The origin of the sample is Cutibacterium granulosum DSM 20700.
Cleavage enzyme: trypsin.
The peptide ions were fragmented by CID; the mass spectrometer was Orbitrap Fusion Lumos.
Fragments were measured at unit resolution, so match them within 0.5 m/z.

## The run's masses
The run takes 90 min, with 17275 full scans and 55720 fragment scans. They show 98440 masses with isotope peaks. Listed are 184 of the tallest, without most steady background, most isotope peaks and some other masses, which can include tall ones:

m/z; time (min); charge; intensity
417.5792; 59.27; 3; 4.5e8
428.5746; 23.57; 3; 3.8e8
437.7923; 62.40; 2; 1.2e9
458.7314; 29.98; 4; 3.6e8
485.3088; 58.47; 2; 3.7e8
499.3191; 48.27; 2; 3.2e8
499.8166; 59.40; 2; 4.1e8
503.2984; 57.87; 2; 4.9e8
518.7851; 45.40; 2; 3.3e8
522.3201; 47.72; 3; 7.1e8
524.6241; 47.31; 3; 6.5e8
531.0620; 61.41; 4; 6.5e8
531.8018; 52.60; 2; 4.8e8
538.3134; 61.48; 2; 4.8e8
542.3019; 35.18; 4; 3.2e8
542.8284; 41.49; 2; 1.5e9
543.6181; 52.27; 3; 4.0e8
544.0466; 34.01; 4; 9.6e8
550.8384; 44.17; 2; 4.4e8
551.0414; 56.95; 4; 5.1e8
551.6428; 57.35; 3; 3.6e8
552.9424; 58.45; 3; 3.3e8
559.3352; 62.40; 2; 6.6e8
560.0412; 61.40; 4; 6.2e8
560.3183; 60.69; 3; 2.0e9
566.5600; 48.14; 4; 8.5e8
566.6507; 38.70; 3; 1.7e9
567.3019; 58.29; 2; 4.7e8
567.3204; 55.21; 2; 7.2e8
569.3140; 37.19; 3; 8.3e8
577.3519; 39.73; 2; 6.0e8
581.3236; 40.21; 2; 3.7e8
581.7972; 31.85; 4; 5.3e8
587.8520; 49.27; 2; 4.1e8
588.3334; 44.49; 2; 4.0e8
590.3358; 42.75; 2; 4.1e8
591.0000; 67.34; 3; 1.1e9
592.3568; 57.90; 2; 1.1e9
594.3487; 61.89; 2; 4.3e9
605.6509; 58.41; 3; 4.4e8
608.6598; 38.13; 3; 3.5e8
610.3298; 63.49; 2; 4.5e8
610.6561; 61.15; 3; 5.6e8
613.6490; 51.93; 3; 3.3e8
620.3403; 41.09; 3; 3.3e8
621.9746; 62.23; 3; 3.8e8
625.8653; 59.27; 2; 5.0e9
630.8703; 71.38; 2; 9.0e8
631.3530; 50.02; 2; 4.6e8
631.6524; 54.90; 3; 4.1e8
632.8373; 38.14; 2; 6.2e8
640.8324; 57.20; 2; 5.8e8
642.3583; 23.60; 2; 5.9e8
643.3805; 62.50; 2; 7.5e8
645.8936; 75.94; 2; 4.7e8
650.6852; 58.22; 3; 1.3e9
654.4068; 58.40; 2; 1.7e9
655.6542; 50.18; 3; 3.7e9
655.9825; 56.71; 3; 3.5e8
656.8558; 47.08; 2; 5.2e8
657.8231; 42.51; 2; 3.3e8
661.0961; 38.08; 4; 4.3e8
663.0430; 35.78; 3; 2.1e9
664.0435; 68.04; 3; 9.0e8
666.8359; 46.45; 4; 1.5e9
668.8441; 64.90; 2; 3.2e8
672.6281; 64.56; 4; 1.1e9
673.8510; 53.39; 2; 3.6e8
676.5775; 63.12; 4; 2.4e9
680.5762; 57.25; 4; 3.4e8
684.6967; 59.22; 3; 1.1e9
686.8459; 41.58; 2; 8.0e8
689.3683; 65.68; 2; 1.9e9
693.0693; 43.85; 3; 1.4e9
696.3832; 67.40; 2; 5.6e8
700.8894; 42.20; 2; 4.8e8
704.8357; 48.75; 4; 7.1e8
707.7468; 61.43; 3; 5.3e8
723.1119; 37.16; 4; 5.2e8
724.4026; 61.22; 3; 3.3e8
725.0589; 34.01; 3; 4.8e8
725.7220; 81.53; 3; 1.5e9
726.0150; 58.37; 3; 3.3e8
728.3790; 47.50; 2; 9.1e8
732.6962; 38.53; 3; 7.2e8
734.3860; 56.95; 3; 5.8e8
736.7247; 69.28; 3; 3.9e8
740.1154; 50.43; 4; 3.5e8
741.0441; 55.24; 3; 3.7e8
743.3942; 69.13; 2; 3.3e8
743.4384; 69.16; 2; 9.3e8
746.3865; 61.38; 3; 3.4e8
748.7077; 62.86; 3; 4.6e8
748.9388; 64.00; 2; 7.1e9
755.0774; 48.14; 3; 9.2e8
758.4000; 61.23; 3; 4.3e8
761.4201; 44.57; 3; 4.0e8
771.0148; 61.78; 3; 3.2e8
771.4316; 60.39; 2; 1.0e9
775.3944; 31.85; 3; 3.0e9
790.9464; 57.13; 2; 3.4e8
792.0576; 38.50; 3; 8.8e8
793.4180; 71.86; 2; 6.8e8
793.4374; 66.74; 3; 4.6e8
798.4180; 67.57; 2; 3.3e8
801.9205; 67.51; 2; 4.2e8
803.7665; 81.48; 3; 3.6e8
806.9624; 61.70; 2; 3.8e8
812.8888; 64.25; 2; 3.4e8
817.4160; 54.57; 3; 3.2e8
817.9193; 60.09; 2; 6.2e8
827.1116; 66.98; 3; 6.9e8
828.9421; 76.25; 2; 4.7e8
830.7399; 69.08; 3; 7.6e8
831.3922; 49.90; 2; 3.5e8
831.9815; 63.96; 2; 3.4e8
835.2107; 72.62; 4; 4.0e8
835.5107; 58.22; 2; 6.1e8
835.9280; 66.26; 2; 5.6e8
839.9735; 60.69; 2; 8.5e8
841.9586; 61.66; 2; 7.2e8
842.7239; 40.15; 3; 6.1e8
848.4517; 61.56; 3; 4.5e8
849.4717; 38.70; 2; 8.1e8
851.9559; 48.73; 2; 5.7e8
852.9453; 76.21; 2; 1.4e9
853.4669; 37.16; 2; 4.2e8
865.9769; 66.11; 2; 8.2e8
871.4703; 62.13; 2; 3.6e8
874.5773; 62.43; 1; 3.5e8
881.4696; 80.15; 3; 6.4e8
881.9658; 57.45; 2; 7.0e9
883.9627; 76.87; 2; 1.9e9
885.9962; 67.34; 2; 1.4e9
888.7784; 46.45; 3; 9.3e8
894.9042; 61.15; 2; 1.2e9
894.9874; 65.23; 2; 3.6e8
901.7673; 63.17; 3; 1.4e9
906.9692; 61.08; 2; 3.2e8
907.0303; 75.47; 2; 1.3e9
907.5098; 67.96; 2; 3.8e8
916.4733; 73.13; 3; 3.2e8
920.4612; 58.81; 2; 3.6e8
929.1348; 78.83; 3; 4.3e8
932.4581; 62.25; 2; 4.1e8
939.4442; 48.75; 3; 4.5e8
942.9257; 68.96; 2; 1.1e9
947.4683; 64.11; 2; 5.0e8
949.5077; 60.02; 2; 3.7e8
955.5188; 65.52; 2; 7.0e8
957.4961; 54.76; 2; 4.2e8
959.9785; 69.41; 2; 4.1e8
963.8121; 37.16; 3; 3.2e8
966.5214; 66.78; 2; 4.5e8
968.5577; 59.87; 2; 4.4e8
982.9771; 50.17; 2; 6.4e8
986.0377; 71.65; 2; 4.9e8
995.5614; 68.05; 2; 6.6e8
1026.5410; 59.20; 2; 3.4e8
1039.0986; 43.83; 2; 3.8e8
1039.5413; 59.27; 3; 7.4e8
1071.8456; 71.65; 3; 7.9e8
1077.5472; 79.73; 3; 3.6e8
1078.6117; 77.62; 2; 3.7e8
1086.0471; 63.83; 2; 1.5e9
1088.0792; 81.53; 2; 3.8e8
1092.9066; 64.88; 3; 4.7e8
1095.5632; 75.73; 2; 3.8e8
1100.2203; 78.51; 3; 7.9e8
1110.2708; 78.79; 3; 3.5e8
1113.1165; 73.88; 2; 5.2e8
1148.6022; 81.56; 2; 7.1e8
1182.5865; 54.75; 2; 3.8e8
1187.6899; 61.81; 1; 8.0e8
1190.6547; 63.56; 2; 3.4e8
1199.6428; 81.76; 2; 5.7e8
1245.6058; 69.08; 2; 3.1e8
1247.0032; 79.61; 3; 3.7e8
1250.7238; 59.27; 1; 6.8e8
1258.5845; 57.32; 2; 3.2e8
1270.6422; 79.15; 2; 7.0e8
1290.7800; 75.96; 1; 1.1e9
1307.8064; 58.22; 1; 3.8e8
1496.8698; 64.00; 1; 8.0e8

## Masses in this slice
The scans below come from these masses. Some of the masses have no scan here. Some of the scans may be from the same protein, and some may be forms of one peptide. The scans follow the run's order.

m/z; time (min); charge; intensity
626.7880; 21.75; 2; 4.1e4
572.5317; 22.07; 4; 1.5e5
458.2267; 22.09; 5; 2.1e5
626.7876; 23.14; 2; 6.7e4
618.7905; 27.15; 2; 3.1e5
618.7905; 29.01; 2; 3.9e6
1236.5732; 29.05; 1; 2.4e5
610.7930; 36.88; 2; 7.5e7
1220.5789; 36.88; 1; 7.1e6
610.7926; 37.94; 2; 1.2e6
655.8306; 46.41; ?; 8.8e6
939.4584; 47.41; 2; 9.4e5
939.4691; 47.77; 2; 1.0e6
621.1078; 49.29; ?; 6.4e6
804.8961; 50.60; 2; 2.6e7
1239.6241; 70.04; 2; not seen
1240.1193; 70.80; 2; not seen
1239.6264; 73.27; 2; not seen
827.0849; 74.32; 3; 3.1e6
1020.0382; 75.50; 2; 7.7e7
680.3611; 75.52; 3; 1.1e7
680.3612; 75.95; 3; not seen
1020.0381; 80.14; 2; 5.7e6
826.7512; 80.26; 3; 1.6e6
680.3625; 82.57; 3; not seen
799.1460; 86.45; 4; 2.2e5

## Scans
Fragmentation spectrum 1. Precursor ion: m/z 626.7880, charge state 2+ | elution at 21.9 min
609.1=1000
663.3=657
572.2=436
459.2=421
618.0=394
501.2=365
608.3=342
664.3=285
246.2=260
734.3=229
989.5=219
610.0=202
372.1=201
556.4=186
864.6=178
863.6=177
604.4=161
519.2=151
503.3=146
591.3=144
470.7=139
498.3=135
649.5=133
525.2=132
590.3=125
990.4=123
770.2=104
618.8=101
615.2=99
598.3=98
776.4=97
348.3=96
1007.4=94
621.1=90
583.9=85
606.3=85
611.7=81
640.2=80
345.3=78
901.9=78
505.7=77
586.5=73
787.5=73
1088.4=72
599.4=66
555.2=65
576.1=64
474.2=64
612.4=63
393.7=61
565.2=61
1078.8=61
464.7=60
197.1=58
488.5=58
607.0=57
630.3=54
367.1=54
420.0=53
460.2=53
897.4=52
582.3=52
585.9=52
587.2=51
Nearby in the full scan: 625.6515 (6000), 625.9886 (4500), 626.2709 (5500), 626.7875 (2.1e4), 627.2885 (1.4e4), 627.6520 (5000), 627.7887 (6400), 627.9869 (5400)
Fragment annotation:
* 246.2 = y2+
* 345.3 = y3+
* 459.2 = y4+
* 606.3 = y5+
* 663.3 = y6+
* 734.3 = y7+
* 863.6 = y8+
* 505.7 = y9++
* 519.2 = b4+
* 590.3 = b5+
* 1007.4 = b9+
* 372.1 = b3-H2O+
* 501.2 = b4-H2O+
* 572.2 = b5-H2O+
* 776.4 = b7-H2O+
* 989.5 = b9-H2O+
* 618.0 = prec-H2O++
* 460.2 = y4+ 13C
* 664.3 = y6+ 13C
Suggested sequence: ELM[+15.9949]EAGM[+15.9949]NVAR [high, 99%]

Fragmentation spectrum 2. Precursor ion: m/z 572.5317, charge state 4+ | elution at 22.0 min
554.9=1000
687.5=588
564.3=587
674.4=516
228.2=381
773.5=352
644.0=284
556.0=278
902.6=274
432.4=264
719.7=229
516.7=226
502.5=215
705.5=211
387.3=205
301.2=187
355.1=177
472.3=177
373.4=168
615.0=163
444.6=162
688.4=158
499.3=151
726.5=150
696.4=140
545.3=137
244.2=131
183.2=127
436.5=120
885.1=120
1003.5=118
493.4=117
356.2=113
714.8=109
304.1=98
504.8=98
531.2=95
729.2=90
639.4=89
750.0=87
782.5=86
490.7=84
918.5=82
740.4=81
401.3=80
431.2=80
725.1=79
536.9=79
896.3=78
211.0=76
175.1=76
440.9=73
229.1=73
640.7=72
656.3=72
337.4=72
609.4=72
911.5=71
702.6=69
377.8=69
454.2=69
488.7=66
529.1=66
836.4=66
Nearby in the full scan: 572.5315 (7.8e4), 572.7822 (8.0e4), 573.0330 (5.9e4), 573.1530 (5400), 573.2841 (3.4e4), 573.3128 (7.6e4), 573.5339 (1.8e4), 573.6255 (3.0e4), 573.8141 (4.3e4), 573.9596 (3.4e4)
Fragment annotation:
* 175.1 = y1+
* 387.3 = y3+
* 502.5 = y4+
* 640.7 = y10++
* 705.5 = y11++
* 773.5 = y12++
* 644.0 = y16+++
* 687.5 = y17+++
* 228.2 = b2+
* 211.0 = b2-NH3+
* 750.0 = b13-H2O++
Suggested sequence: LNMSHGTHEEHQDRLDLVR [fairly high, 90%]

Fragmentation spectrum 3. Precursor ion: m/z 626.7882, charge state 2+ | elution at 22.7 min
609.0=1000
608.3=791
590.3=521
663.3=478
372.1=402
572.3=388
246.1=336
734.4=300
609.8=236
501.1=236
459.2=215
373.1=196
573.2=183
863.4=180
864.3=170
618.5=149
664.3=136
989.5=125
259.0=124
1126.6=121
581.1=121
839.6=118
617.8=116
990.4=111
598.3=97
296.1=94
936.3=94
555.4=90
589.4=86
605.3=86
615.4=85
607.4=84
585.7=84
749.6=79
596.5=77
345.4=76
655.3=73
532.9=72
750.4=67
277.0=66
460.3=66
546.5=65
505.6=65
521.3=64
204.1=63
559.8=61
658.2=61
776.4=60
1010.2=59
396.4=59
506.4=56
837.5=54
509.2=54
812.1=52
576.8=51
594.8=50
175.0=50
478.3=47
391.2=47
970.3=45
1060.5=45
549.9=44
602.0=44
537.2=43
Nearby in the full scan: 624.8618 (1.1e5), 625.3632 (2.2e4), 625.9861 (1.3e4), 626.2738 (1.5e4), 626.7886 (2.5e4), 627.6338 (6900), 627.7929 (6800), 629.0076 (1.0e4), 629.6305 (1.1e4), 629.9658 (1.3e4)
Same precursor as scan 1. Recurring here: that scan's b5+, y2+, y4+, y6+, y7+, y8+ and y9++.
Fragment annotation:
* 175.0 = y1+
* 246.1 = y2+
* 459.2 = y4+
* 663.3 = y6+
* 734.4 = y7+
* 863.4 = y8+
* 505.6 = y9++
* 590.3 = b5+
* 589.4 = y5-NH3+
* 372.1 = b3-H2O+
* 501.1 = b4-H2O+
* 572.3 = b5-H2O+
* 776.4 = b7-H2O+
* 989.5 = b9-H2O+
* 1060.5 = b10-H2O+
* 617.8 = prec-H2O++
* 460.3 = y4+ 13C
* 573.2 = b5-H2O+ 13C
* 664.3 = y6+ 13C
Suggested sequence: ELM[+15.9949]EAGM[+15.9949]NVAR [high, 99%]

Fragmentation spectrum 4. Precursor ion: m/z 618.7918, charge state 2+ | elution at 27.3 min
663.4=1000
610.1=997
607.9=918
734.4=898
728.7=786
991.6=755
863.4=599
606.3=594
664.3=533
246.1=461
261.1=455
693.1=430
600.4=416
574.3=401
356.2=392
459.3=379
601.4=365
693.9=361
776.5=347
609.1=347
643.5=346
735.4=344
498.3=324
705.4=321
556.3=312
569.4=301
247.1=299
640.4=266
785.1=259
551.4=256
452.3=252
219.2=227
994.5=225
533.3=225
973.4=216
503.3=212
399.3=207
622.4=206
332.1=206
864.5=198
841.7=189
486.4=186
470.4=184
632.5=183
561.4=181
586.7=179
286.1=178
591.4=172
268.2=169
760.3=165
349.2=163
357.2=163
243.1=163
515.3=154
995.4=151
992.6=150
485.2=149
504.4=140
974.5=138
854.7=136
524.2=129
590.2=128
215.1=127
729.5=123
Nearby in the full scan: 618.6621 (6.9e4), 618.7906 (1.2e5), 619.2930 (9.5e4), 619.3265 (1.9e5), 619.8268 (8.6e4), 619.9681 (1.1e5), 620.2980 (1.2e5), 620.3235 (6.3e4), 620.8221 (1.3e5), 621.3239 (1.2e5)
Relative to scan 1, the neutral mass is about 15.99 Da lighter. The peaks in common include scan 1's y2+, y4+, y5+, y6+, y7+ and y8+. Shifted by that mass: scan 1's b4+ to 503.3, b5+ to 574.3.
Fragment annotation:
* 246.1 = y2+
* 459.3 = y4+
* 606.3 = y5+
* 663.4 = y6+
* 734.4 = y7+
* 863.4 = y8+
* 994.5 = y9+
* 243.1 = b2+
* 503.3 = b4+
* 574.3 = b5+
* 356.2 = b3-H2O+
* 485.2 = b4-H2O+
* 556.3 = b5-H2O+
* 760.3 = b7-H2O+
* 973.4 = b9-H2O+
* 215.1 = a2+
* 610.1 = prec-H2O++
* 664.3 = y6+ 13C
* 735.4 = y7+ 13C
* 864.5 = y8+ 13C
* 974.5 = b9-H2O+ 13C
* 995.4 = y9+ 13C
Suggested sequence: ELMEAGM[+15.9949]NVAR [high, 99%]

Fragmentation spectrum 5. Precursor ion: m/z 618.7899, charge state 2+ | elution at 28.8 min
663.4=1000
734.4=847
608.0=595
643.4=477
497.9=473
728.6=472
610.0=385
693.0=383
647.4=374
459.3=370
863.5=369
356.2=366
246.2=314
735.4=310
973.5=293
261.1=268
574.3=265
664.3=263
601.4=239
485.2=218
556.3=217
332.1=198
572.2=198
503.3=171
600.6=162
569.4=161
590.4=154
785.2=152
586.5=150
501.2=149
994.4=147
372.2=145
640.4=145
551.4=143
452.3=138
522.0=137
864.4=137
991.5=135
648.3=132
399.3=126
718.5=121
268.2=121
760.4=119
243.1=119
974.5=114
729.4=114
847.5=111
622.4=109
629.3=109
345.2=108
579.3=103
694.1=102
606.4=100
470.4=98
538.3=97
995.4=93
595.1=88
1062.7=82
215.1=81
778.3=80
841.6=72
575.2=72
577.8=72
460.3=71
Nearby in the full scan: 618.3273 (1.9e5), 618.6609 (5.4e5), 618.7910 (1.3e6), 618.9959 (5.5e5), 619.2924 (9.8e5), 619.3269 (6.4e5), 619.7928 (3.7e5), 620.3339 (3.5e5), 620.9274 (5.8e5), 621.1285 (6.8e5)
The same precursor as scan 4. Recurring here: scan 4's b5+, y2+, y4+, y5+, y6+, y7+, y8+ and y9+.
Fragment annotation:
* 246.2 = y2+
* 345.2 = y3+
* 459.3 = y4+
* 606.4 = y5+
* 663.4 = y6+
* 734.4 = y7+
* 863.5 = y8+
* 994.4 = y9+
* 497.9 = y9++
* 243.1 = b2+
* 503.3 = b4+
* 574.3 = b5+
* 778.3 = b7+
* 991.5 = b9+
* 356.2 = b3-H2O+
* 485.2 = b4-H2O+
* 556.3 = b5-H2O+
* 760.4 = b7-H2O+
* 973.5 = b9-H2O+
* 215.1 = a2+
* 610.0 = prec-H2O++
* 460.3 = y4+ 13C
* 575.2 = b5+ 13C
* 664.3 = y6+ 13C
* 735.4 = y7+ 13C
* 864.4 = y8+ 13C
* 995.4 = y9+ 13C
Suggested sequence: ELMEAGM[+15.9949]NVAR [high, 99%]

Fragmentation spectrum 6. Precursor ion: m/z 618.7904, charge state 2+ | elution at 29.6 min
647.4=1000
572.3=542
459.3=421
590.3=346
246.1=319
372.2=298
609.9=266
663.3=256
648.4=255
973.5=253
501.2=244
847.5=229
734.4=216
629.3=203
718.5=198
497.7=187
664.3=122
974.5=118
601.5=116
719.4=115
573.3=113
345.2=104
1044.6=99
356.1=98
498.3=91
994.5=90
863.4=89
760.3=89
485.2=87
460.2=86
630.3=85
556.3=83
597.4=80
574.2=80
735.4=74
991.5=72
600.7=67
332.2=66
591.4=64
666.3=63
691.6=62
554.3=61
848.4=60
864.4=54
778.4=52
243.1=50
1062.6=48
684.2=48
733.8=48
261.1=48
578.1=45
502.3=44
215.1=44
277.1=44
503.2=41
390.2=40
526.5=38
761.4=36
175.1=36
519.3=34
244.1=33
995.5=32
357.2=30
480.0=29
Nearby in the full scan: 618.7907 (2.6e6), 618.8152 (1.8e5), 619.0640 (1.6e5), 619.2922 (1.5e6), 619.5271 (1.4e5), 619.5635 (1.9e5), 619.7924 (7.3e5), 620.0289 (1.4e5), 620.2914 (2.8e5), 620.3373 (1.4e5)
The same precursor as scan 5. A modification may sit on another residue here, which would move the fragments between the two sites. Shared peaks include that scan's b2+, b7+, b9+, y2+, y3+, y4+, y9+ and y9++.
Fragment annotation:
* 175.1 = y1+
* 246.1 = y2+
* 345.2 = y3+
* 459.3 = y4+
* 647.4 = y6+
* 718.5 = y7+
* 847.5 = y8+
* 994.5 = y9+
* 497.7 = y9++
* 554.3 = y10++
* 243.1 = b2+
* 390.2 = b3+
* 519.3 = b4+
* 778.4 = b7+
* 991.5 = b9+
* 1062.6 = b10+
* 372.2 = b3-H2O+
* 501.2 = b4-H2O+
* 572.3 = b5-H2O+
* 629.3 = b6-H2O+
* 760.3 = b7-H2O+
* 973.5 = b9-H2O+
* 1044.6 = b10-H2O+
* 215.1 = a2+
* 590.3 = y5+ or b5+
* 609.9 = prec-H2O++
* 460.2 = y4+ 13C
* 502.3 = b4-H2O+ 13C
* 573.3 = b5-H2O+ 13C
* 630.3 = b6-H2O+ 13C
* 648.4 = y6+ 13C
* 719.4 = y7+ 13C
* 761.4 = b7-H2O+ 13C
* 848.4 = y8+ 13C
* 995.5 = y9+ 13C
Suggested sequence: ELM[+15.9949]EAGMNVAR [high, 99%]

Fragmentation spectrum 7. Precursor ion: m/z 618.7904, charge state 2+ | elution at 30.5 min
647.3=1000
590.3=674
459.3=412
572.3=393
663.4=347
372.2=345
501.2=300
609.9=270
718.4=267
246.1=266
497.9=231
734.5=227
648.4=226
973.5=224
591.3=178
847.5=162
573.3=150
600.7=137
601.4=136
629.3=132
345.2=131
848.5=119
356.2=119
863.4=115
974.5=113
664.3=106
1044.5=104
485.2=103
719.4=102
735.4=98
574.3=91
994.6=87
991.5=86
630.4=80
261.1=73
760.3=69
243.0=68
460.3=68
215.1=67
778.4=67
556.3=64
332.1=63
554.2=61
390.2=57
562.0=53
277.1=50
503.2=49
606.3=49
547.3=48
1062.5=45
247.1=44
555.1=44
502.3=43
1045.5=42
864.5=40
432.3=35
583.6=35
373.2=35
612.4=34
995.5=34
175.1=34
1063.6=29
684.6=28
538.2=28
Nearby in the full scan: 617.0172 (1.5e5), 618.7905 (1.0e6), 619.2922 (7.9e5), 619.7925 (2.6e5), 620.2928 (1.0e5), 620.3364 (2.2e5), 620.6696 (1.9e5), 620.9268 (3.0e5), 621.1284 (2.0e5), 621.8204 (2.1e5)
The same precursor as scan 6. Recurring here: scan 6's y3+, y4+, y6+, y7+, y8+, y9+, y9++ and y10++.
Fragment annotation:
* 175.1 = y1+
* 246.1 = y2+
* 345.2 = y3+
* 459.3 = y4+
* 590.3 = y5+
* 647.3 = y6+
* 718.4 = y7+
* 847.5 = y8+
* 994.6 = y9+
* 497.9 = y9++
* 554.2 = y10++
* 243.0 = b2+
* 390.2 = b3+
* 778.4 = b7+
* 991.5 = b9+
* 1062.5 = b10+
* 372.2 = b3-H2O+
* 501.2 = b4-H2O+
* 572.3 = b5-H2O+
* 629.3 = b6-H2O+
* 760.3 = b7-H2O+
* 1044.5 = b10-H2O+
* 215.1 = a2+
* 609.9 = prec-H2O++
* 373.2 = b3-H2O+ 13C
* 460.3 = y4+ 13C
* 502.3 = b4-H2O+ 13C
* 591.3 = y5+ 13C
* 648.4 = y6+ 13C
* 719.4 = y7+ 13C
* 995.5 = y9+ 13C
* 1063.6 = b10+ 13C
Suggested sequence: ELM[+15.9949]EAGMNVAR [fairly high, 85%]; ELMEAGM[+15.9949]NVAR [very low, 15%]

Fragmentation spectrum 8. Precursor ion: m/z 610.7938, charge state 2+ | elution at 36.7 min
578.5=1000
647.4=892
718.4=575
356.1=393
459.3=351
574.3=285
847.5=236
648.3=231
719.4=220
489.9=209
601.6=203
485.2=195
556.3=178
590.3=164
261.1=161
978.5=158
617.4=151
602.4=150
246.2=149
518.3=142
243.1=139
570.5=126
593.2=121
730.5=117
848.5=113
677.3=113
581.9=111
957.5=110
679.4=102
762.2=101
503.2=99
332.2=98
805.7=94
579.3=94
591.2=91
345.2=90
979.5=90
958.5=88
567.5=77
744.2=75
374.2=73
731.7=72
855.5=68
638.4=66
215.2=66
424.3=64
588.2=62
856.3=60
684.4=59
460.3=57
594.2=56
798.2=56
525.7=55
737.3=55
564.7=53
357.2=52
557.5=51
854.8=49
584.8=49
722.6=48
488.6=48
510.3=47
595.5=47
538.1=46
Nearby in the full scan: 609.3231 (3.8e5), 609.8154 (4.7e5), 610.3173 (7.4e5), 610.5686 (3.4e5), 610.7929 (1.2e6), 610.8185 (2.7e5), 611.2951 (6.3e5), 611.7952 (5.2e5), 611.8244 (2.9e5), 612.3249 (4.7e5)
Compared with scan 5, the neutral mass is about 15.99 Da lighter. The peaks in common include scan 5's b2+, b4+, b5+, y2+, y3+ and y4+. Moved by the same mass: that scan's b7+ to 762.2, y5+ to 590.3, y6+ to 647.4, y7+ to 718.4, y8+ to 847.5.
Fragment annotation:
* 246.2 = y2+
* 345.2 = y3+
* 459.3 = y4+
* 590.3 = y5+
* 647.4 = y6+
* 718.4 = y7+
* 847.5 = y8+
* 424.3 = y8++
* 978.5 = y9+
* 489.9 = y9++
* 243.1 = b2+
* 374.2 = b3+
* 503.2 = b4+
* 574.3 = b5+
* 762.2 = b7+
* 356.1 = b3-H2O+
* 485.2 = b4-H2O+
* 556.3 = b5-H2O+
* 744.2 = b7-H2O+
* 957.5 = b9-H2O+
* 215.2 = a2+
* 460.3 = y4+ 13C
* 557.5 = b5-H2O+ 13C
* 648.3 = y6+ 13C
* 719.4 = y7+ 13C
* 848.5 = y8+ 13C
* 979.5 = y9+ 13C
Suggested sequence: ELMEAGMNVAR [high, 99%]

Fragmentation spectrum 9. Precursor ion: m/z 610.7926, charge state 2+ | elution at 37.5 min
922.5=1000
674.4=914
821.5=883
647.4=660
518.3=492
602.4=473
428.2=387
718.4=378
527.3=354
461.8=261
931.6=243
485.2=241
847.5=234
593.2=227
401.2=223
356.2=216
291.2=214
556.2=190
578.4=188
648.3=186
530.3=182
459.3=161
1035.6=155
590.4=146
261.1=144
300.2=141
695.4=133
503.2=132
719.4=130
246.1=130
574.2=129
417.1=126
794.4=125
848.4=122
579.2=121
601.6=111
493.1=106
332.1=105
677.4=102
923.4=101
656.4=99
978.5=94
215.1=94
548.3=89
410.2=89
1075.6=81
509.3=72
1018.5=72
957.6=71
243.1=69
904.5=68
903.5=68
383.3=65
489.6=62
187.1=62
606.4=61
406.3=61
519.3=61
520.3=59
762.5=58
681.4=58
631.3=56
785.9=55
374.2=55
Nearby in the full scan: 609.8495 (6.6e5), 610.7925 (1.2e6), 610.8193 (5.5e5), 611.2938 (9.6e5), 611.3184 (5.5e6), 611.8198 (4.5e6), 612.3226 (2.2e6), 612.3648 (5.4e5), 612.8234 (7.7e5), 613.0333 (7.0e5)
Same precursor as scan 8. Shared peaks include scan 8's b7+, y2+, y4+, y5+, y6+, y7+, y8+ and y9+.
Fragment annotation:
* 246.1 = y2+
* 459.3 = y4+
* 590.4 = y5+
* 647.4 = y6+
* 718.4 = y7+
* 847.5 = y8+
* 978.5 = y9+
* 243.1 = b2+
* 374.2 = b3+
* 503.2 = b4+
* 574.2 = b5+
* 631.3 = b6+
* 762.5 = b7+
* 356.2 = b3-H2O+
* 485.2 = b4-H2O+
* 957.6 = b9-H2O+
* 215.1 = a2+
* 1018.5 = a10+
* 648.3 = y6+ 13C
* 719.4 = y7+ 13C
* 848.4 = y8+ 13C
Suggested sequence: ELMEAGMNVAR [high, 99%]

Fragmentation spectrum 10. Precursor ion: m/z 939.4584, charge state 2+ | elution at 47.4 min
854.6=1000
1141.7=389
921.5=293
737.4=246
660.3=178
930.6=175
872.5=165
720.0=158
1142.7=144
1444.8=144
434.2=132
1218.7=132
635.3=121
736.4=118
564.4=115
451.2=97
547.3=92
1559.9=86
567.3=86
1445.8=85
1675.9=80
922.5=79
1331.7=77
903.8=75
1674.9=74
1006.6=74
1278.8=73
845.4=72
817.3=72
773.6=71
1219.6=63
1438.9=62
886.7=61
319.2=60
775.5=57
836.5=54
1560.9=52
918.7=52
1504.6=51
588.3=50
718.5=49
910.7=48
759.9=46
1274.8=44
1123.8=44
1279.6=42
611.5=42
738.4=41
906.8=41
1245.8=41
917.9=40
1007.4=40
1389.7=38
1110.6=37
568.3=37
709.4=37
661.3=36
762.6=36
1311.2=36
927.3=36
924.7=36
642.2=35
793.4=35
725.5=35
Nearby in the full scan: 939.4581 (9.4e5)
Fragment annotation:
* 319.2 = y3+
* 434.2 = y4+
* 547.3 = y5+
* 660.3 = y6+
* 773.6 = y7+
* 872.5 = y8+
* 1141.7 = y11+
* 1278.8 = y12+
* 1438.9 = y13+
* 720.0 = y13++
* 854.6 = y16++
* 737.4 = b7+
* 1006.6 = b10+
* 1218.7 = b12+
* 1331.7 = b13+
* 1444.8 = b14+
* 1559.9 = b15+
* 1674.9 = b16+
* 1123.8 = y11-H2O+
* 709.4 = a7+
* 930.6 = prec-H2O++
* 661.3 = y6+ 13C
* 738.4 = b7+ 13C
* 1007.4 = b10+ 13C
* 1142.7 = y11+ 13C
* 1219.6 = b12+ 13C
* 1279.6 = y12+ 13C
* 1445.8 = b14+ 13C
* 1560.9 = b15+ 13C
* 1675.9 = b16+ 13C
Suggested sequence: GLPGDC[+57.0215]HPGDVILIDDGK [high, 99%]

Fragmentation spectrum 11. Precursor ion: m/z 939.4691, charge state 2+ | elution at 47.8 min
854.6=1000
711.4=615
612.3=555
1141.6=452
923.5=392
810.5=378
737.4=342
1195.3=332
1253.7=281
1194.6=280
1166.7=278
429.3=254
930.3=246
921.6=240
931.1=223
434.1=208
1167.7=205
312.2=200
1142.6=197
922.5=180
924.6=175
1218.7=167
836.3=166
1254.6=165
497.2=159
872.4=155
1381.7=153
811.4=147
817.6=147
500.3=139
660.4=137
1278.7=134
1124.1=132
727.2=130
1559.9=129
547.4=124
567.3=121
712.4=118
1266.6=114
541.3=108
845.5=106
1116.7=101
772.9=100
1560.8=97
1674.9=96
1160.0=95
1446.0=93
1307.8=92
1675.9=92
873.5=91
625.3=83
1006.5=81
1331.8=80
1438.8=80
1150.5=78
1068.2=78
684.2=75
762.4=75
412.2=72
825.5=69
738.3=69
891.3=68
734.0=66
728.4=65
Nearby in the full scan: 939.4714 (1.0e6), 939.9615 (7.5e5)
The same precursor as scan 10 and at about the same time. Recurring here: that scan's y4+, y5+, y6+, y8+, y11+, y12+, y13+ and y16++.
Fragment annotation:
* 434.1 = y4+
* 547.4 = y5+
* 660.4 = y6+
* 872.4 = y8+
* 1141.6 = y11+
* 1278.7 = y12+
* 1438.8 = y13+
* 854.6 = y16++
* 737.4 = b7+
* 891.3 = b9+
* 1006.5 = b10+
* 1218.7 = b12+
* 1331.8 = b13+
* 1559.9 = b15+
* 1674.9 = b16+
* 412.2 = a5+
* 930.3 = prec-H2O++
* 738.3 = b7+ 13C
* 873.5 = y8+ 13C
* 1142.6 = y11+ 13C
* 1560.8 = b15+ 13C
* 1675.9 = b16+ 13C
Suggested sequence: GLPGDC[+57.0215]HPGDVILIDDGK [fairly high, 90%]

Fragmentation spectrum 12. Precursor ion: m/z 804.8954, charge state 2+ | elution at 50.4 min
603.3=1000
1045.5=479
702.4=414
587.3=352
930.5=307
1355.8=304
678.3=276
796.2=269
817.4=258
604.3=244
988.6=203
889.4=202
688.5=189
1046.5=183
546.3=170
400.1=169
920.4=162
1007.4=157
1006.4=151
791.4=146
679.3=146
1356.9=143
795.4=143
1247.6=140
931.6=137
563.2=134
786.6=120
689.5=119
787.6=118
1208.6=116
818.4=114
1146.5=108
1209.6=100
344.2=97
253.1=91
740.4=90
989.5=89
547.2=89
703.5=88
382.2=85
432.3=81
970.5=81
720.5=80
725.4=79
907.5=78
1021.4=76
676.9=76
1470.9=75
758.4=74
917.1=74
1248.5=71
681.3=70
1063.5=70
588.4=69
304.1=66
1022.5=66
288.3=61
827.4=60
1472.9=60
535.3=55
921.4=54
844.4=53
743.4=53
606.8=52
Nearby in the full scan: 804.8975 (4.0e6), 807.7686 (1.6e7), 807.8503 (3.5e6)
Fragment annotation:
* 304.1 = y2+
* 432.3 = y3+
* 603.3 = y5+
* 702.4 = y6+
* 930.5 = y8+
* 1045.5 = y9+
* 1146.5 = y10+
* 1247.6 = y11+
* 681.3 = y12++
* 679.3 = b6+
* 907.5 = b8+
* 1006.4 = b9+
* 1063.5 = b10+
* 344.2 = b3-H2O+
* 889.4 = b8-H2O+
* 546.3 = y4+ or b5-H2O+
* 796.2 = prec-H2O++
* 604.3 = y5+ 13C
* 703.5 = y6+ 13C
* 931.6 = y8+ 13C
* 1046.5 = y9+ 13C
* 1248.5 = y11+ 13C
Suggested sequence: FTITTDDIVGNQER [high, 99%]

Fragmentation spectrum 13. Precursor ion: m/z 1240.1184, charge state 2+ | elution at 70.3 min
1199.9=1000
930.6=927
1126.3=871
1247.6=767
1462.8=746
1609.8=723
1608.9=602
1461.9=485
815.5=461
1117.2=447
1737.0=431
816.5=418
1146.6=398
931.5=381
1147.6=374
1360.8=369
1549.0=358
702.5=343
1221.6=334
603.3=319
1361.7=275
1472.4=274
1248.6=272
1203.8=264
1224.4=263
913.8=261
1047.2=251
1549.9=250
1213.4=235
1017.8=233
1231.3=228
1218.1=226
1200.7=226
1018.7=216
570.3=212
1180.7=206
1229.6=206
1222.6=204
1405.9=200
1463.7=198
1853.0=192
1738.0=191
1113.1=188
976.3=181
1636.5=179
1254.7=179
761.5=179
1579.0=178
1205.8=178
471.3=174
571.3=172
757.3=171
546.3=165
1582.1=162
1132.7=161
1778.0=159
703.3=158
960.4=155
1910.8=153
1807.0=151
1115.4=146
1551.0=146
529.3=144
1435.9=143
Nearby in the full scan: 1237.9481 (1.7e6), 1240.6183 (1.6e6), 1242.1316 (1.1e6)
Fragment annotation: no ion series assigned
Suggested sequence: no reliable match

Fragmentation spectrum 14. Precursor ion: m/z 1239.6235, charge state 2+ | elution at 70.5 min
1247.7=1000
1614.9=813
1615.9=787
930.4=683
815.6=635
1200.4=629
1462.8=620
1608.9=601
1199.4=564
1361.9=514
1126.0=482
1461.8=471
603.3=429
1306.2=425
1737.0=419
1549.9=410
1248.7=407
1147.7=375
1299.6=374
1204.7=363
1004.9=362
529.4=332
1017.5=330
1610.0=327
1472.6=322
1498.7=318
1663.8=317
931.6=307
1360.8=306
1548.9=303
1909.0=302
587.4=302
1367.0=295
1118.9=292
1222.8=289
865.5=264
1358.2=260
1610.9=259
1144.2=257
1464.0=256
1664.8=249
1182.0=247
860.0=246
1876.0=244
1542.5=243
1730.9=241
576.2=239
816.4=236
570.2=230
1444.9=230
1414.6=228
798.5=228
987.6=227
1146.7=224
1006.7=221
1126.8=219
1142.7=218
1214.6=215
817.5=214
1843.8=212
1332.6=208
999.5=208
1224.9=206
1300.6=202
Relative to scan 12, this peptide measures about 869.46 Da heavier. The peaks in common include that scan's y5+, y8+, y10+ and y11+. Shifted by that mass: scan 12's b6+ to 1548.9 (b14+ here), b9+ to 1876.0 (b17+ here).
Fragment annotation:
* 603.3 = y5+
* 815.6 = y7+
* 930.4 = y8+
* 1146.7 = y10+
* 1247.7 = y11+
* 1360.8 = y12+
* 1461.8 = y13+
* 1608.9 = y14+
* 1737.0 = y15+
* 1909.0 = y17+
* 1004.9 = y18++
* 1017.5 = b9+
* 1548.9 = b14+
* 1663.8 = b15+
* 1876.0 = b17+
* 798.5 = y7-NH3+
* 860.0 = y15-H2O++
* 999.5 = b9-H2O+
* 1214.6 = b11-NH3+
* 816.4 = y7+ 13C
* 931.6 = y8+ 13C
* 1248.7 = y11+ 13C
* 1610.0 = y14+ 13C
* 1664.8 = b15+ 13C
Suggested sequence: IDLEVGDKFTITTDDIVGNQER [high, 99%]

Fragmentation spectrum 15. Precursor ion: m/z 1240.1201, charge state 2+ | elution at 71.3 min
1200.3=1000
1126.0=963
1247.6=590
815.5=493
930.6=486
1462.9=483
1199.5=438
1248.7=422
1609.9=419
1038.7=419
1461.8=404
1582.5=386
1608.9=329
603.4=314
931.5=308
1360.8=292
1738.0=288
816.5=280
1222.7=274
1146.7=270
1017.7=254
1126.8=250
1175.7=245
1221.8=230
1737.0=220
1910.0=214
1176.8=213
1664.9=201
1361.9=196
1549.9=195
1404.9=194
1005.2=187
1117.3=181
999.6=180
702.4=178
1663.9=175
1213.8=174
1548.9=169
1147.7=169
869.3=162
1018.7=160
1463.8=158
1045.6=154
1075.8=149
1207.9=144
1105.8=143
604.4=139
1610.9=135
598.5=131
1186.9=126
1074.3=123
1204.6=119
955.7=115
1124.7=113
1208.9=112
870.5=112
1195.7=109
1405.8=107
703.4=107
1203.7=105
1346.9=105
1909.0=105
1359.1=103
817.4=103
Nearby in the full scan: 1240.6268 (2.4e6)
Fragment annotation:
* 604.4 = y5+
* 816.5 = y7+
* 1147.7 = y10+
* 1248.7 = y11+
* 1462.9 = y13+
* 1609.9 = y14+
* 1738.0 = y15+
* 1910.0 = y17+
* 955.7 = y17++
* 1005.2 = y18++
* 1126.0 = y20++
* 1017.7 = b9+
* 1548.9 = b14+
* 1663.9 = b15+
* 999.6 = b9-H2O+
* 1213.8 = b11-H2O+
* 817.4 = y7+ 13C
* 1018.7 = b9+ 13C
* 1463.8 = y13+ 13C
* 1549.9 = b14+ 13C
* 1610.9 = y14+ 13C
* 1664.9 = b15+ 13C
Suggested sequence: IDLEVGDKFTITTDDIVGN[+0.9840]QER [very low, 25%]; IDLEVGDKFTITTDDIVGNQ[+0.9840]ER [very low, 20%]; IDLEVGDKFTITTDDIVGNQER as its M+1 isotope [very low, 5%]

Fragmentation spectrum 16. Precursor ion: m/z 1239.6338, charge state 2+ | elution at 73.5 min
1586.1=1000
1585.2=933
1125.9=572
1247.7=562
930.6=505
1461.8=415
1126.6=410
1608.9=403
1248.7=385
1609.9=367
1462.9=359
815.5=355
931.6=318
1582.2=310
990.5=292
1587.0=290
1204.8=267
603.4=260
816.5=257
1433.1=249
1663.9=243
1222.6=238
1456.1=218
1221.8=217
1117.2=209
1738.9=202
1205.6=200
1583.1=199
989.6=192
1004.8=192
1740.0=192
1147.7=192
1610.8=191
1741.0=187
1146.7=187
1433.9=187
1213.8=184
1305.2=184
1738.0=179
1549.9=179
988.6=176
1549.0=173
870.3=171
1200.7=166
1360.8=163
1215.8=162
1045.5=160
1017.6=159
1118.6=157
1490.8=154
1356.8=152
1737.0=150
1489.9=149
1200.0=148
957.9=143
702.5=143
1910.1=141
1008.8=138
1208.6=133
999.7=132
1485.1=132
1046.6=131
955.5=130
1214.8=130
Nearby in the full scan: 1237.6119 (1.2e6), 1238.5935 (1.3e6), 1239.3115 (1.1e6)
Same precursor as scan 14, but 3 min later. The peaks in common include scan 14's y8+, y10+, y11+, y12+, y13+, y14+, y15+ and y18++.
Fragment annotation:
* 603.4 = y5+
* 702.5 = y6+
* 815.5 = y7+
* 930.6 = y8+
* 1045.5 = y9+
* 1146.7 = y10+
* 1247.7 = y11+
* 1360.8 = y12+
* 1461.8 = y13+
* 1608.9 = y14+
* 1737.0 = y15+
* 1004.8 = y18++
* 1125.9 = y20++
* 1017.6 = b9+
* 1118.6 = b10+
* 1549.0 = b14+
* 1663.9 = b15+
* 999.7 = b9-H2O+
* 1213.8 = b11-H2O+
* 989.6 = a9+
* 931.6 = y8+ 13C
* 1046.6 = y9+ 13C
* 1248.7 = y11+ 13C
* 1462.9 = y13+ 13C
* 1549.9 = b14+ 13C
* 1609.9 = y14+ 13C
* 1738.0 = y15+ 13C
Suggested sequence: IDLEVGDKFTITTDDIVGNQER [fairly high, 90%]

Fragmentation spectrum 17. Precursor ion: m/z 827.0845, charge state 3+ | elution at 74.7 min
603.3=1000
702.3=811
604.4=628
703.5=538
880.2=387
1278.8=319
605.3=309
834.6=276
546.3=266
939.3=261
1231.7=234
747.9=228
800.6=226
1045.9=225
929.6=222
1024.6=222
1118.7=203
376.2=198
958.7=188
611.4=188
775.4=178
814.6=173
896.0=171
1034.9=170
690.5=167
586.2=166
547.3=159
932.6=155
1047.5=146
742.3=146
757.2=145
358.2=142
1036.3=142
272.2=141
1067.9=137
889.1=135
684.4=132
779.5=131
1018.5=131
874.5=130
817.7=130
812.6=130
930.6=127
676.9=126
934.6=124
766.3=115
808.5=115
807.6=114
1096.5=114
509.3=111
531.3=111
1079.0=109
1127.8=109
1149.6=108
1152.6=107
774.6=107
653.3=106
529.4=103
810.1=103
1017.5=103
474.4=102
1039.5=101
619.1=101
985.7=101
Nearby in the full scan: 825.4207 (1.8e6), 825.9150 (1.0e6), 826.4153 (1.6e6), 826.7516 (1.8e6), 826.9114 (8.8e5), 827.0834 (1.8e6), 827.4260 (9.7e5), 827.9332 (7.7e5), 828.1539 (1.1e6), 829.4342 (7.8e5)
Fragment annotation:
* 546.3 = y4+
* 603.3 = y5+
* 702.3 = y6+
* 742.3 = b7+
* 1017.5 = b9+
* 509.3 = b9++
* 1118.7 = b10+
* 1231.7 = b11+
* 889.1 = b16++
* 1152.6 = b21++
* 586.2 = y5-NH3+
* 880.2 = b16-H2O++
* 929.6 = b17-H2O++
Suggested sequence: IDLEVGDKFTITTDDIVGNQER as its M+1 isotope [fairly high, 90%]

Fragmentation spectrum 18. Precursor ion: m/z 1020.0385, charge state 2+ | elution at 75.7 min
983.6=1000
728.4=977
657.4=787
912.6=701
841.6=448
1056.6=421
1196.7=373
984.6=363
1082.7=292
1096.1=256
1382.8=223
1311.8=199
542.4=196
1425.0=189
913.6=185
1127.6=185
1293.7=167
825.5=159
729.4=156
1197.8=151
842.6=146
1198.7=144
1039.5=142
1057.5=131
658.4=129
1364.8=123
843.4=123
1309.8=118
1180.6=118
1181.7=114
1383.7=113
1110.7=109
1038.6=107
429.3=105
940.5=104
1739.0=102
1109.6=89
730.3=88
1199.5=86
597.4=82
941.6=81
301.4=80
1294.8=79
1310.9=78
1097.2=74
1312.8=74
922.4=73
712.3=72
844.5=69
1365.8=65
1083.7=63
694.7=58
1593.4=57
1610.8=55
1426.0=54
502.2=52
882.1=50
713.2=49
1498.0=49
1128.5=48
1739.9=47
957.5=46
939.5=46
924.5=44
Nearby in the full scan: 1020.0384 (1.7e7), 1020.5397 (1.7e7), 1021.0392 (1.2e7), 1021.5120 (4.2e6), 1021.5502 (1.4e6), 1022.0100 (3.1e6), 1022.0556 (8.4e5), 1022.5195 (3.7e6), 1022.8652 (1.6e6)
Fragment annotation:
* 301.4 = y3+
* 429.3 = y4+
* 542.4 = y5+
* 657.4 = y6+
* 728.4 = y7+
* 841.6 = y8+
* 912.6 = y9+
* 983.6 = y10+
* 1082.7 = y11+
* 1196.7 = y12+
* 1309.8 = y13+
* 1425.0 = y14+
* 502.2 = b5+
* 957.5 = b9+
* 1056.6 = b10+
* 1127.6 = b11+
* 1198.7 = b12+
* 1311.8 = b13+
* 1382.8 = b14+
* 1498.0 = b15+
* 1610.8 = b16+
* 1739.0 = b17+
* 597.4 = b6-H2O+
* 712.3 = b7-H2O+
* 825.5 = b8-H2O+
* 939.5 = b9-H2O+
* 940.5 = b9-NH3+
* 1038.6 = b10-H2O+
* 1039.5 = b10-NH3+
* 1109.6 = b11-H2O+
* 1110.7 = b11-NH3+
* 1180.6 = b12-H2O+
* 1293.7 = b13-H2O+
* 1364.8 = b14-H2O+
* 658.4 = y6+ 13C
* 729.4 = y7+ 13C
* 842.6 = y8+ 13C
* 913.6 = y9+ 13C
* 984.6 = y10+ 13C
* 1057.5 = b10+ 13C
* 1083.7 = y11+ 13C
* 1128.5 = b11+ 13C
* 1197.8 = y12+ 13C
* 1199.5 = b12+ 13C
* 1310.9 = y13+ 13C
* 1312.8 = b13+ 13C
* 1383.7 = b14+ 13C
* 1426.0 = y14+ 13C
* 1739.9 = b17+ 13C
Suggested sequence: SVADELDLNVAALADLQGPK [high, 99%]

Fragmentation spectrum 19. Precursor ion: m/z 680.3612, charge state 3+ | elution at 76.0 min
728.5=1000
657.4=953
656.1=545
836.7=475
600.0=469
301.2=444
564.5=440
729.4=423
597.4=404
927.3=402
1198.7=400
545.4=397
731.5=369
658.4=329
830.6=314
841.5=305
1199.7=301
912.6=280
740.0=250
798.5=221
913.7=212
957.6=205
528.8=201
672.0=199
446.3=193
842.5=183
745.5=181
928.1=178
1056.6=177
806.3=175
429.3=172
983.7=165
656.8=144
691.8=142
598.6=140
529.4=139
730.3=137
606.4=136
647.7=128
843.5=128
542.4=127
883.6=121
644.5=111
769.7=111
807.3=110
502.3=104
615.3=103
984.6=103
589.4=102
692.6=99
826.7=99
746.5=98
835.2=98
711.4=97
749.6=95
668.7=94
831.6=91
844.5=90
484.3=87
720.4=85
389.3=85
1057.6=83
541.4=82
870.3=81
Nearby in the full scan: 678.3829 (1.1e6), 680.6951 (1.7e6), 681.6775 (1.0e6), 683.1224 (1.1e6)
Same neutral mass as scan 18, at another charge and at about the same time. Recurring here: scan 18's y3+, y4+, y5+, y6+, y7+, y8+, y9+ and y10+.
Fragment annotation:
* 301.2 = y3+
* 429.3 = y4+
* 542.4 = y5+
* 657.4 = y6+
* 728.5 = y7+
* 841.5 = y8+
* 912.6 = y9+
* 983.7 = y10+
* 769.7 = y15++
* 927.3 = y18++
* 502.3 = b5+
* 615.3 = b6+
* 957.6 = b9+
* 1056.6 = b10+
* 528.8 = b10++
* 564.5 = b11++
* 1198.7 = b12+
* 600.0 = b12++
* 656.8 = b13++
* 749.6 = b15++
* 806.3 = b16++
* 870.3 = b17++
* 711.4 = y7-NH3+
* 484.3 = b5-H2O+
* 658.4 = y6+ 13C
* 729.4 = y7+ 13C
* 842.5 = y8+ 13C
* 984.6 = y10+ 13C
* 1057.6 = b10+ 13C
* 1199.7 = b12+ 13C
Suggested sequence: SVADELDLNVAALADLQGPK [high, 99%]

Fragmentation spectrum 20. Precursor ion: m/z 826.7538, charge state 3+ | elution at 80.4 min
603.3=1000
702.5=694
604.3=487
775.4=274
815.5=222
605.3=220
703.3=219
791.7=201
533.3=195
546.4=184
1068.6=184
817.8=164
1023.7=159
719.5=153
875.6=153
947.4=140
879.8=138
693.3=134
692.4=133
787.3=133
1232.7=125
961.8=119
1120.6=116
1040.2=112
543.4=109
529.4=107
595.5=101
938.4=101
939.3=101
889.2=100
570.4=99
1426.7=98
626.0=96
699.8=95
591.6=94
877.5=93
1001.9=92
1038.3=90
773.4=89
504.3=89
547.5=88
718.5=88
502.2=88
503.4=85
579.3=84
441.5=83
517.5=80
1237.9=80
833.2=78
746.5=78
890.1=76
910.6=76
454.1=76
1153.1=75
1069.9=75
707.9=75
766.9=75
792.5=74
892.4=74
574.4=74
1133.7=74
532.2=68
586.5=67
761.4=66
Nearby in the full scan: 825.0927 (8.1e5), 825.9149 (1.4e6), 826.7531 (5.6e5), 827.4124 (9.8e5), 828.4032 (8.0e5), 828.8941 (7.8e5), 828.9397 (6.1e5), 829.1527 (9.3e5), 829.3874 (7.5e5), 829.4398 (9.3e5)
Same neutral mass as scan 16, at another charge, but 7 min later. The peaks in common include that scan's y5+, y6+ and y7+.
Fragment annotation:
* 546.4 = y4+
* 603.3 = y5+
* 702.5 = y6+
* 815.5 = y7+
* 570.4 = b5+
* 889.2 = b16++
* 938.4 = b17++
* 529.4 = y4-NH3+
* 586.5 = y5-NH3+
* 547.5 = y4+ 13C
* 604.3 = y5+ 13C
* 703.3 = y6+ 13C
Suggested sequence: IDLEVGDKFTITTDDIVGNQER [fairly high, 90%]

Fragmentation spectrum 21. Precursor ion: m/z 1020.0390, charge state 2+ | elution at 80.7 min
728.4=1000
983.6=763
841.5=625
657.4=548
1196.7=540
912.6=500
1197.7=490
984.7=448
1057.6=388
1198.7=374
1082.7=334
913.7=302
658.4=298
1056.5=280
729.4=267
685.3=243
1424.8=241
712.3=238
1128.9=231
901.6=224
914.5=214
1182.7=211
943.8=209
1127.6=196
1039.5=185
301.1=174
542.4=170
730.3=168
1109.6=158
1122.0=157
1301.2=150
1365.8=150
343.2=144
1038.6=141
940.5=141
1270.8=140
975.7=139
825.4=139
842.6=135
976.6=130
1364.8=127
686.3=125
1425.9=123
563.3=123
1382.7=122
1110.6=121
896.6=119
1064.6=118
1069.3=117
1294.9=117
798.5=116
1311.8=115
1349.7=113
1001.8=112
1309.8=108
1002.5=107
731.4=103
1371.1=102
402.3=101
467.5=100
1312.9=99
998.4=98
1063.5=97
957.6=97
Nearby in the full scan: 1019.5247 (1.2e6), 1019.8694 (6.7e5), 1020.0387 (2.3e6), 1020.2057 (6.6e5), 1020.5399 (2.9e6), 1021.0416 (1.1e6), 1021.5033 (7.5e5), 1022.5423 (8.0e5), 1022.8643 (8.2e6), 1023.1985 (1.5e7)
The same precursor as scan 18, but 5 min later. Recurring here: scan 18's y7+, y8+, y9+, y10+, y11+, y12+, y13+ and y14+.
Fragment annotation:
* 301.1 = y3+
* 542.4 = y5+
* 657.4 = y6+
* 728.4 = y7+
* 841.5 = y8+
* 912.6 = y9+
* 983.6 = y10+
* 1082.7 = y11+
* 1196.7 = y12+
* 1309.8 = y13+
* 1424.8 = y14+
* 730.3 = b7+
* 957.6 = b9+
* 1056.5 = b10+
* 1127.6 = b11+
* 1311.8 = b13+
* 1382.7 = b14+
* 712.3 = b7-H2O+
* 825.4 = b8-H2O+
* 940.5 = b9-NH3+
* 1038.6 = b10-H2O+
* 1039.5 = b10-NH3+
* 1109.6 = b11-H2O+
* 1364.8 = b14-H2O+
* 1365.8 = b14-NH3+
* 658.4 = y6+ 13C
* 729.4 = y7+ 13C
* 731.4 = b7+ 13C
* 842.6 = y8+ 13C
* 913.7 = y9+ 13C
* 984.7 = y10+ 13C
* 1197.7 = y12+ 13C
* 1312.9 = b13+ 13C
* 1425.9 = y14+ 13C
Suggested sequence: SVADELDLNVAALADLQGPK [high, 99%]

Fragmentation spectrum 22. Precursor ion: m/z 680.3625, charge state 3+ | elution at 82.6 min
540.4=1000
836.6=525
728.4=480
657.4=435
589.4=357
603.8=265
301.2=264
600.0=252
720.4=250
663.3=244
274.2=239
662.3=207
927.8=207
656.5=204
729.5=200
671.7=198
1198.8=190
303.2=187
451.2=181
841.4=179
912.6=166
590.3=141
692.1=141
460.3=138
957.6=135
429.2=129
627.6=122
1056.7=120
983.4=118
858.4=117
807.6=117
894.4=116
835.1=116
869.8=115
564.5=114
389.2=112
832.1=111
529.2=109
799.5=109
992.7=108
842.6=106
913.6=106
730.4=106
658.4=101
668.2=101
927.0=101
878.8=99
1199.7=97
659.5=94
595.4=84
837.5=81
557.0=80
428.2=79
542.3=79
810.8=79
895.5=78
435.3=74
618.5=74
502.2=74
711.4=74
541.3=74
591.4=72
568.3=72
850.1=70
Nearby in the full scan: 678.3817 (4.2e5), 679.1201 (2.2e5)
Same neutral mass as scan 21, at another charge, but 2 min later. Shared peaks include that scan's b10+, y3+, y5+, y6+, y7+, y8+, y9+ and y10+.
Fragment annotation:
* 301.2 = y3+
* 429.2 = y4+
* 542.3 = y5+
* 657.4 = y6+
* 728.4 = y7+
* 841.4 = y8+
* 912.6 = y9+
* 983.4 = y10+
* 927.0 = y18++
* 502.2 = b5+
* 957.6 = b9+
* 1056.7 = b10+
* 529.2 = b10++
* 564.5 = b11++
* 1198.8 = b12+
* 600.0 = b12++
* 656.5 = b13++
* 692.1 = b14++
* 869.8 = b17++
* 711.4 = y7-NH3+
* 658.4 = y6+ 13C
* 729.5 = y7+ 13C
* 842.6 = y8+ 13C
* 913.6 = y9+ 13C
* 1199.7 = b12+ 13C
Suggested sequence: SVADELDLNVAALADLQGPK [high, 99%]

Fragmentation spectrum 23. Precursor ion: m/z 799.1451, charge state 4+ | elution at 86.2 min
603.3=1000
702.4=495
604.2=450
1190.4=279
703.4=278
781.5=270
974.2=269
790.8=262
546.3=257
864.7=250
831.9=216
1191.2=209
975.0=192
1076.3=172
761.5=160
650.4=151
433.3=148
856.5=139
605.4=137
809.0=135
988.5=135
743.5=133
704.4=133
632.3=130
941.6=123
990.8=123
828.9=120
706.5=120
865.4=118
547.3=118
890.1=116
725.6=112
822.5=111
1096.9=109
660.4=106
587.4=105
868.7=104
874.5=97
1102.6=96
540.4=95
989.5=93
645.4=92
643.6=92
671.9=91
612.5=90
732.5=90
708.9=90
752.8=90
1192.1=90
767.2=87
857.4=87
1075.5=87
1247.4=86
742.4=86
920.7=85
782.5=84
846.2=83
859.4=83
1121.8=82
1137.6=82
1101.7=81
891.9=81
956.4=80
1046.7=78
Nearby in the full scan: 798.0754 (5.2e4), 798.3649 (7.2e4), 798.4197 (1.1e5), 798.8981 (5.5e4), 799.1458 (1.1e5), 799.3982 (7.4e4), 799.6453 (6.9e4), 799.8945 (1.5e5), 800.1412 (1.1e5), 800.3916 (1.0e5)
Against scan 20, this peptide measures about 715.31 Da heavier. The peaks in common include scan 20's y4+, y5+ and y6+.
Fragment annotation:
* 546.3 = y4+
* 603.3 = y5+
* 702.4 = y6+
* 643.6 = b13++
* 974.2 = b19++
* 1190.4 = b23++
* 547.3 = y4+ 13C
* 604.2 = y5+ 13C
* 703.4 = y6+ 13C
Suggested sequence: AEGASN[+0.9840]GKIDLEVGDKFTITTDDIVGNQER [low, 55%]

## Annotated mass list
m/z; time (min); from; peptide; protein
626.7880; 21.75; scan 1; ELM[+15.9949]EAGM[+15.9949]NVAR; Pyruvate kinase (A0A9X5LWA9)
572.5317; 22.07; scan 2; LNMSHGTHEEHQDRLDLVR; Pyruvate kinase (A0A9X5LWA9)
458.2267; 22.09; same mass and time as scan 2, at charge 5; LNMSHGTHEEHQDRLDLVR; Pyruvate kinase (A0A9X5LWA9)
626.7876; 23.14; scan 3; ELM[+15.9949]EAGM[+15.9949]NVAR; Pyruvate kinase (A0A9X5LWA9)
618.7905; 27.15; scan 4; ELMEAGM[+15.9949]NVAR; Pyruvate kinase (A0A9X5LWA9)
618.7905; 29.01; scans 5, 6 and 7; ELMEAGM[+15.9949]NVAR; Pyruvate kinase (A0A9X5LWA9)
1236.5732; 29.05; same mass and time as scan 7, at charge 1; ELM[+15.9949]EAGMNVAR (site uncertain); Pyruvate kinase (A0A9X5LWA9)
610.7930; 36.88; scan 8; ELMEAGMNVAR; Pyruvate kinase (A0A9X5LWA9)
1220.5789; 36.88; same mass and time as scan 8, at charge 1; ELMEAGMNVAR; Pyruvate kinase (A0A9X5LWA9)
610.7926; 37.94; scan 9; ELMEAGMNVAR; Pyruvate kinase (A0A9X5LWA9)
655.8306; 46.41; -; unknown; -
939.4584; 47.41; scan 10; GLPGDC[+57.0215]HPGDVILIDDGK; Pyruvate kinase (A0A9X5LWA9)
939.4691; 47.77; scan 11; GLPGDC[+57.0215]HPGDVILIDDGK; Pyruvate kinase (A0A9X5LWA9)
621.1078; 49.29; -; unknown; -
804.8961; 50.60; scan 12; FTITTDDIVGNQER; Pyruvate kinase (A0A9X5LWA9)
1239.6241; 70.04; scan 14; IDLEVGDKFTITTDDIVGNQER; Pyruvate kinase (A0A9X5LWA9)
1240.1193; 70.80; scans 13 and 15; IDLEVGDKFTITTDDIVGN[+0.9840]QER (only a guess); Pyruvate kinase (A0A9X5LWA9), if the peptide is right
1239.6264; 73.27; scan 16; IDLEVGDKFTITTDDIVGNQER; Pyruvate kinase (A0A9X5LWA9)
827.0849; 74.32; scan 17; IDLEVGDKFTITTDDIVGNQER as its M+1 isotope; Pyruvate kinase (A0A9X5LWA9)
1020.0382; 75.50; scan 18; SVADELDLNVAALADLQGPK; Pyruvate kinase (A0A9X5LWA9)
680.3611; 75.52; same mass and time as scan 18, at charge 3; SVADELDLNVAALADLQGPK; Pyruvate kinase (A0A9X5LWA9)
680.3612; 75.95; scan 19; SVADELDLNVAALADLQGPK; Pyruvate kinase (A0A9X5LWA9)
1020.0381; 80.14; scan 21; SVADELDLNVAALADLQGPK; Pyruvate kinase (A0A9X5LWA9)
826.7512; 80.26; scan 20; IDLEVGDKFTITTDDIVGNQER; Pyruvate kinase (A0A9X5LWA9)
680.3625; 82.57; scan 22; SVADELDLNVAALADLQGPK; Pyruvate kinase (A0A9X5LWA9)
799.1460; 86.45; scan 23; AEGASN[+0.9840]GKIDLEVGDKFTITTDDIVGNQER (uncertain); Pyruvate kinase (A0A9X5LWA9), if the peptide is right

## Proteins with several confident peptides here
- Scans 1, 2, 3, 4, 5, 6, 7, 8, 9, 10, 11, 12, 14, 16, 17, 18, 19, 20, 21 and 22: 6 peptides of Pyruvate kinase (L860_01990, A0A9X5LWA9). These scans cover residues 3-52, 69-90 and 97-114 of its 458 residues. Scans 15 and 23 may belong here too.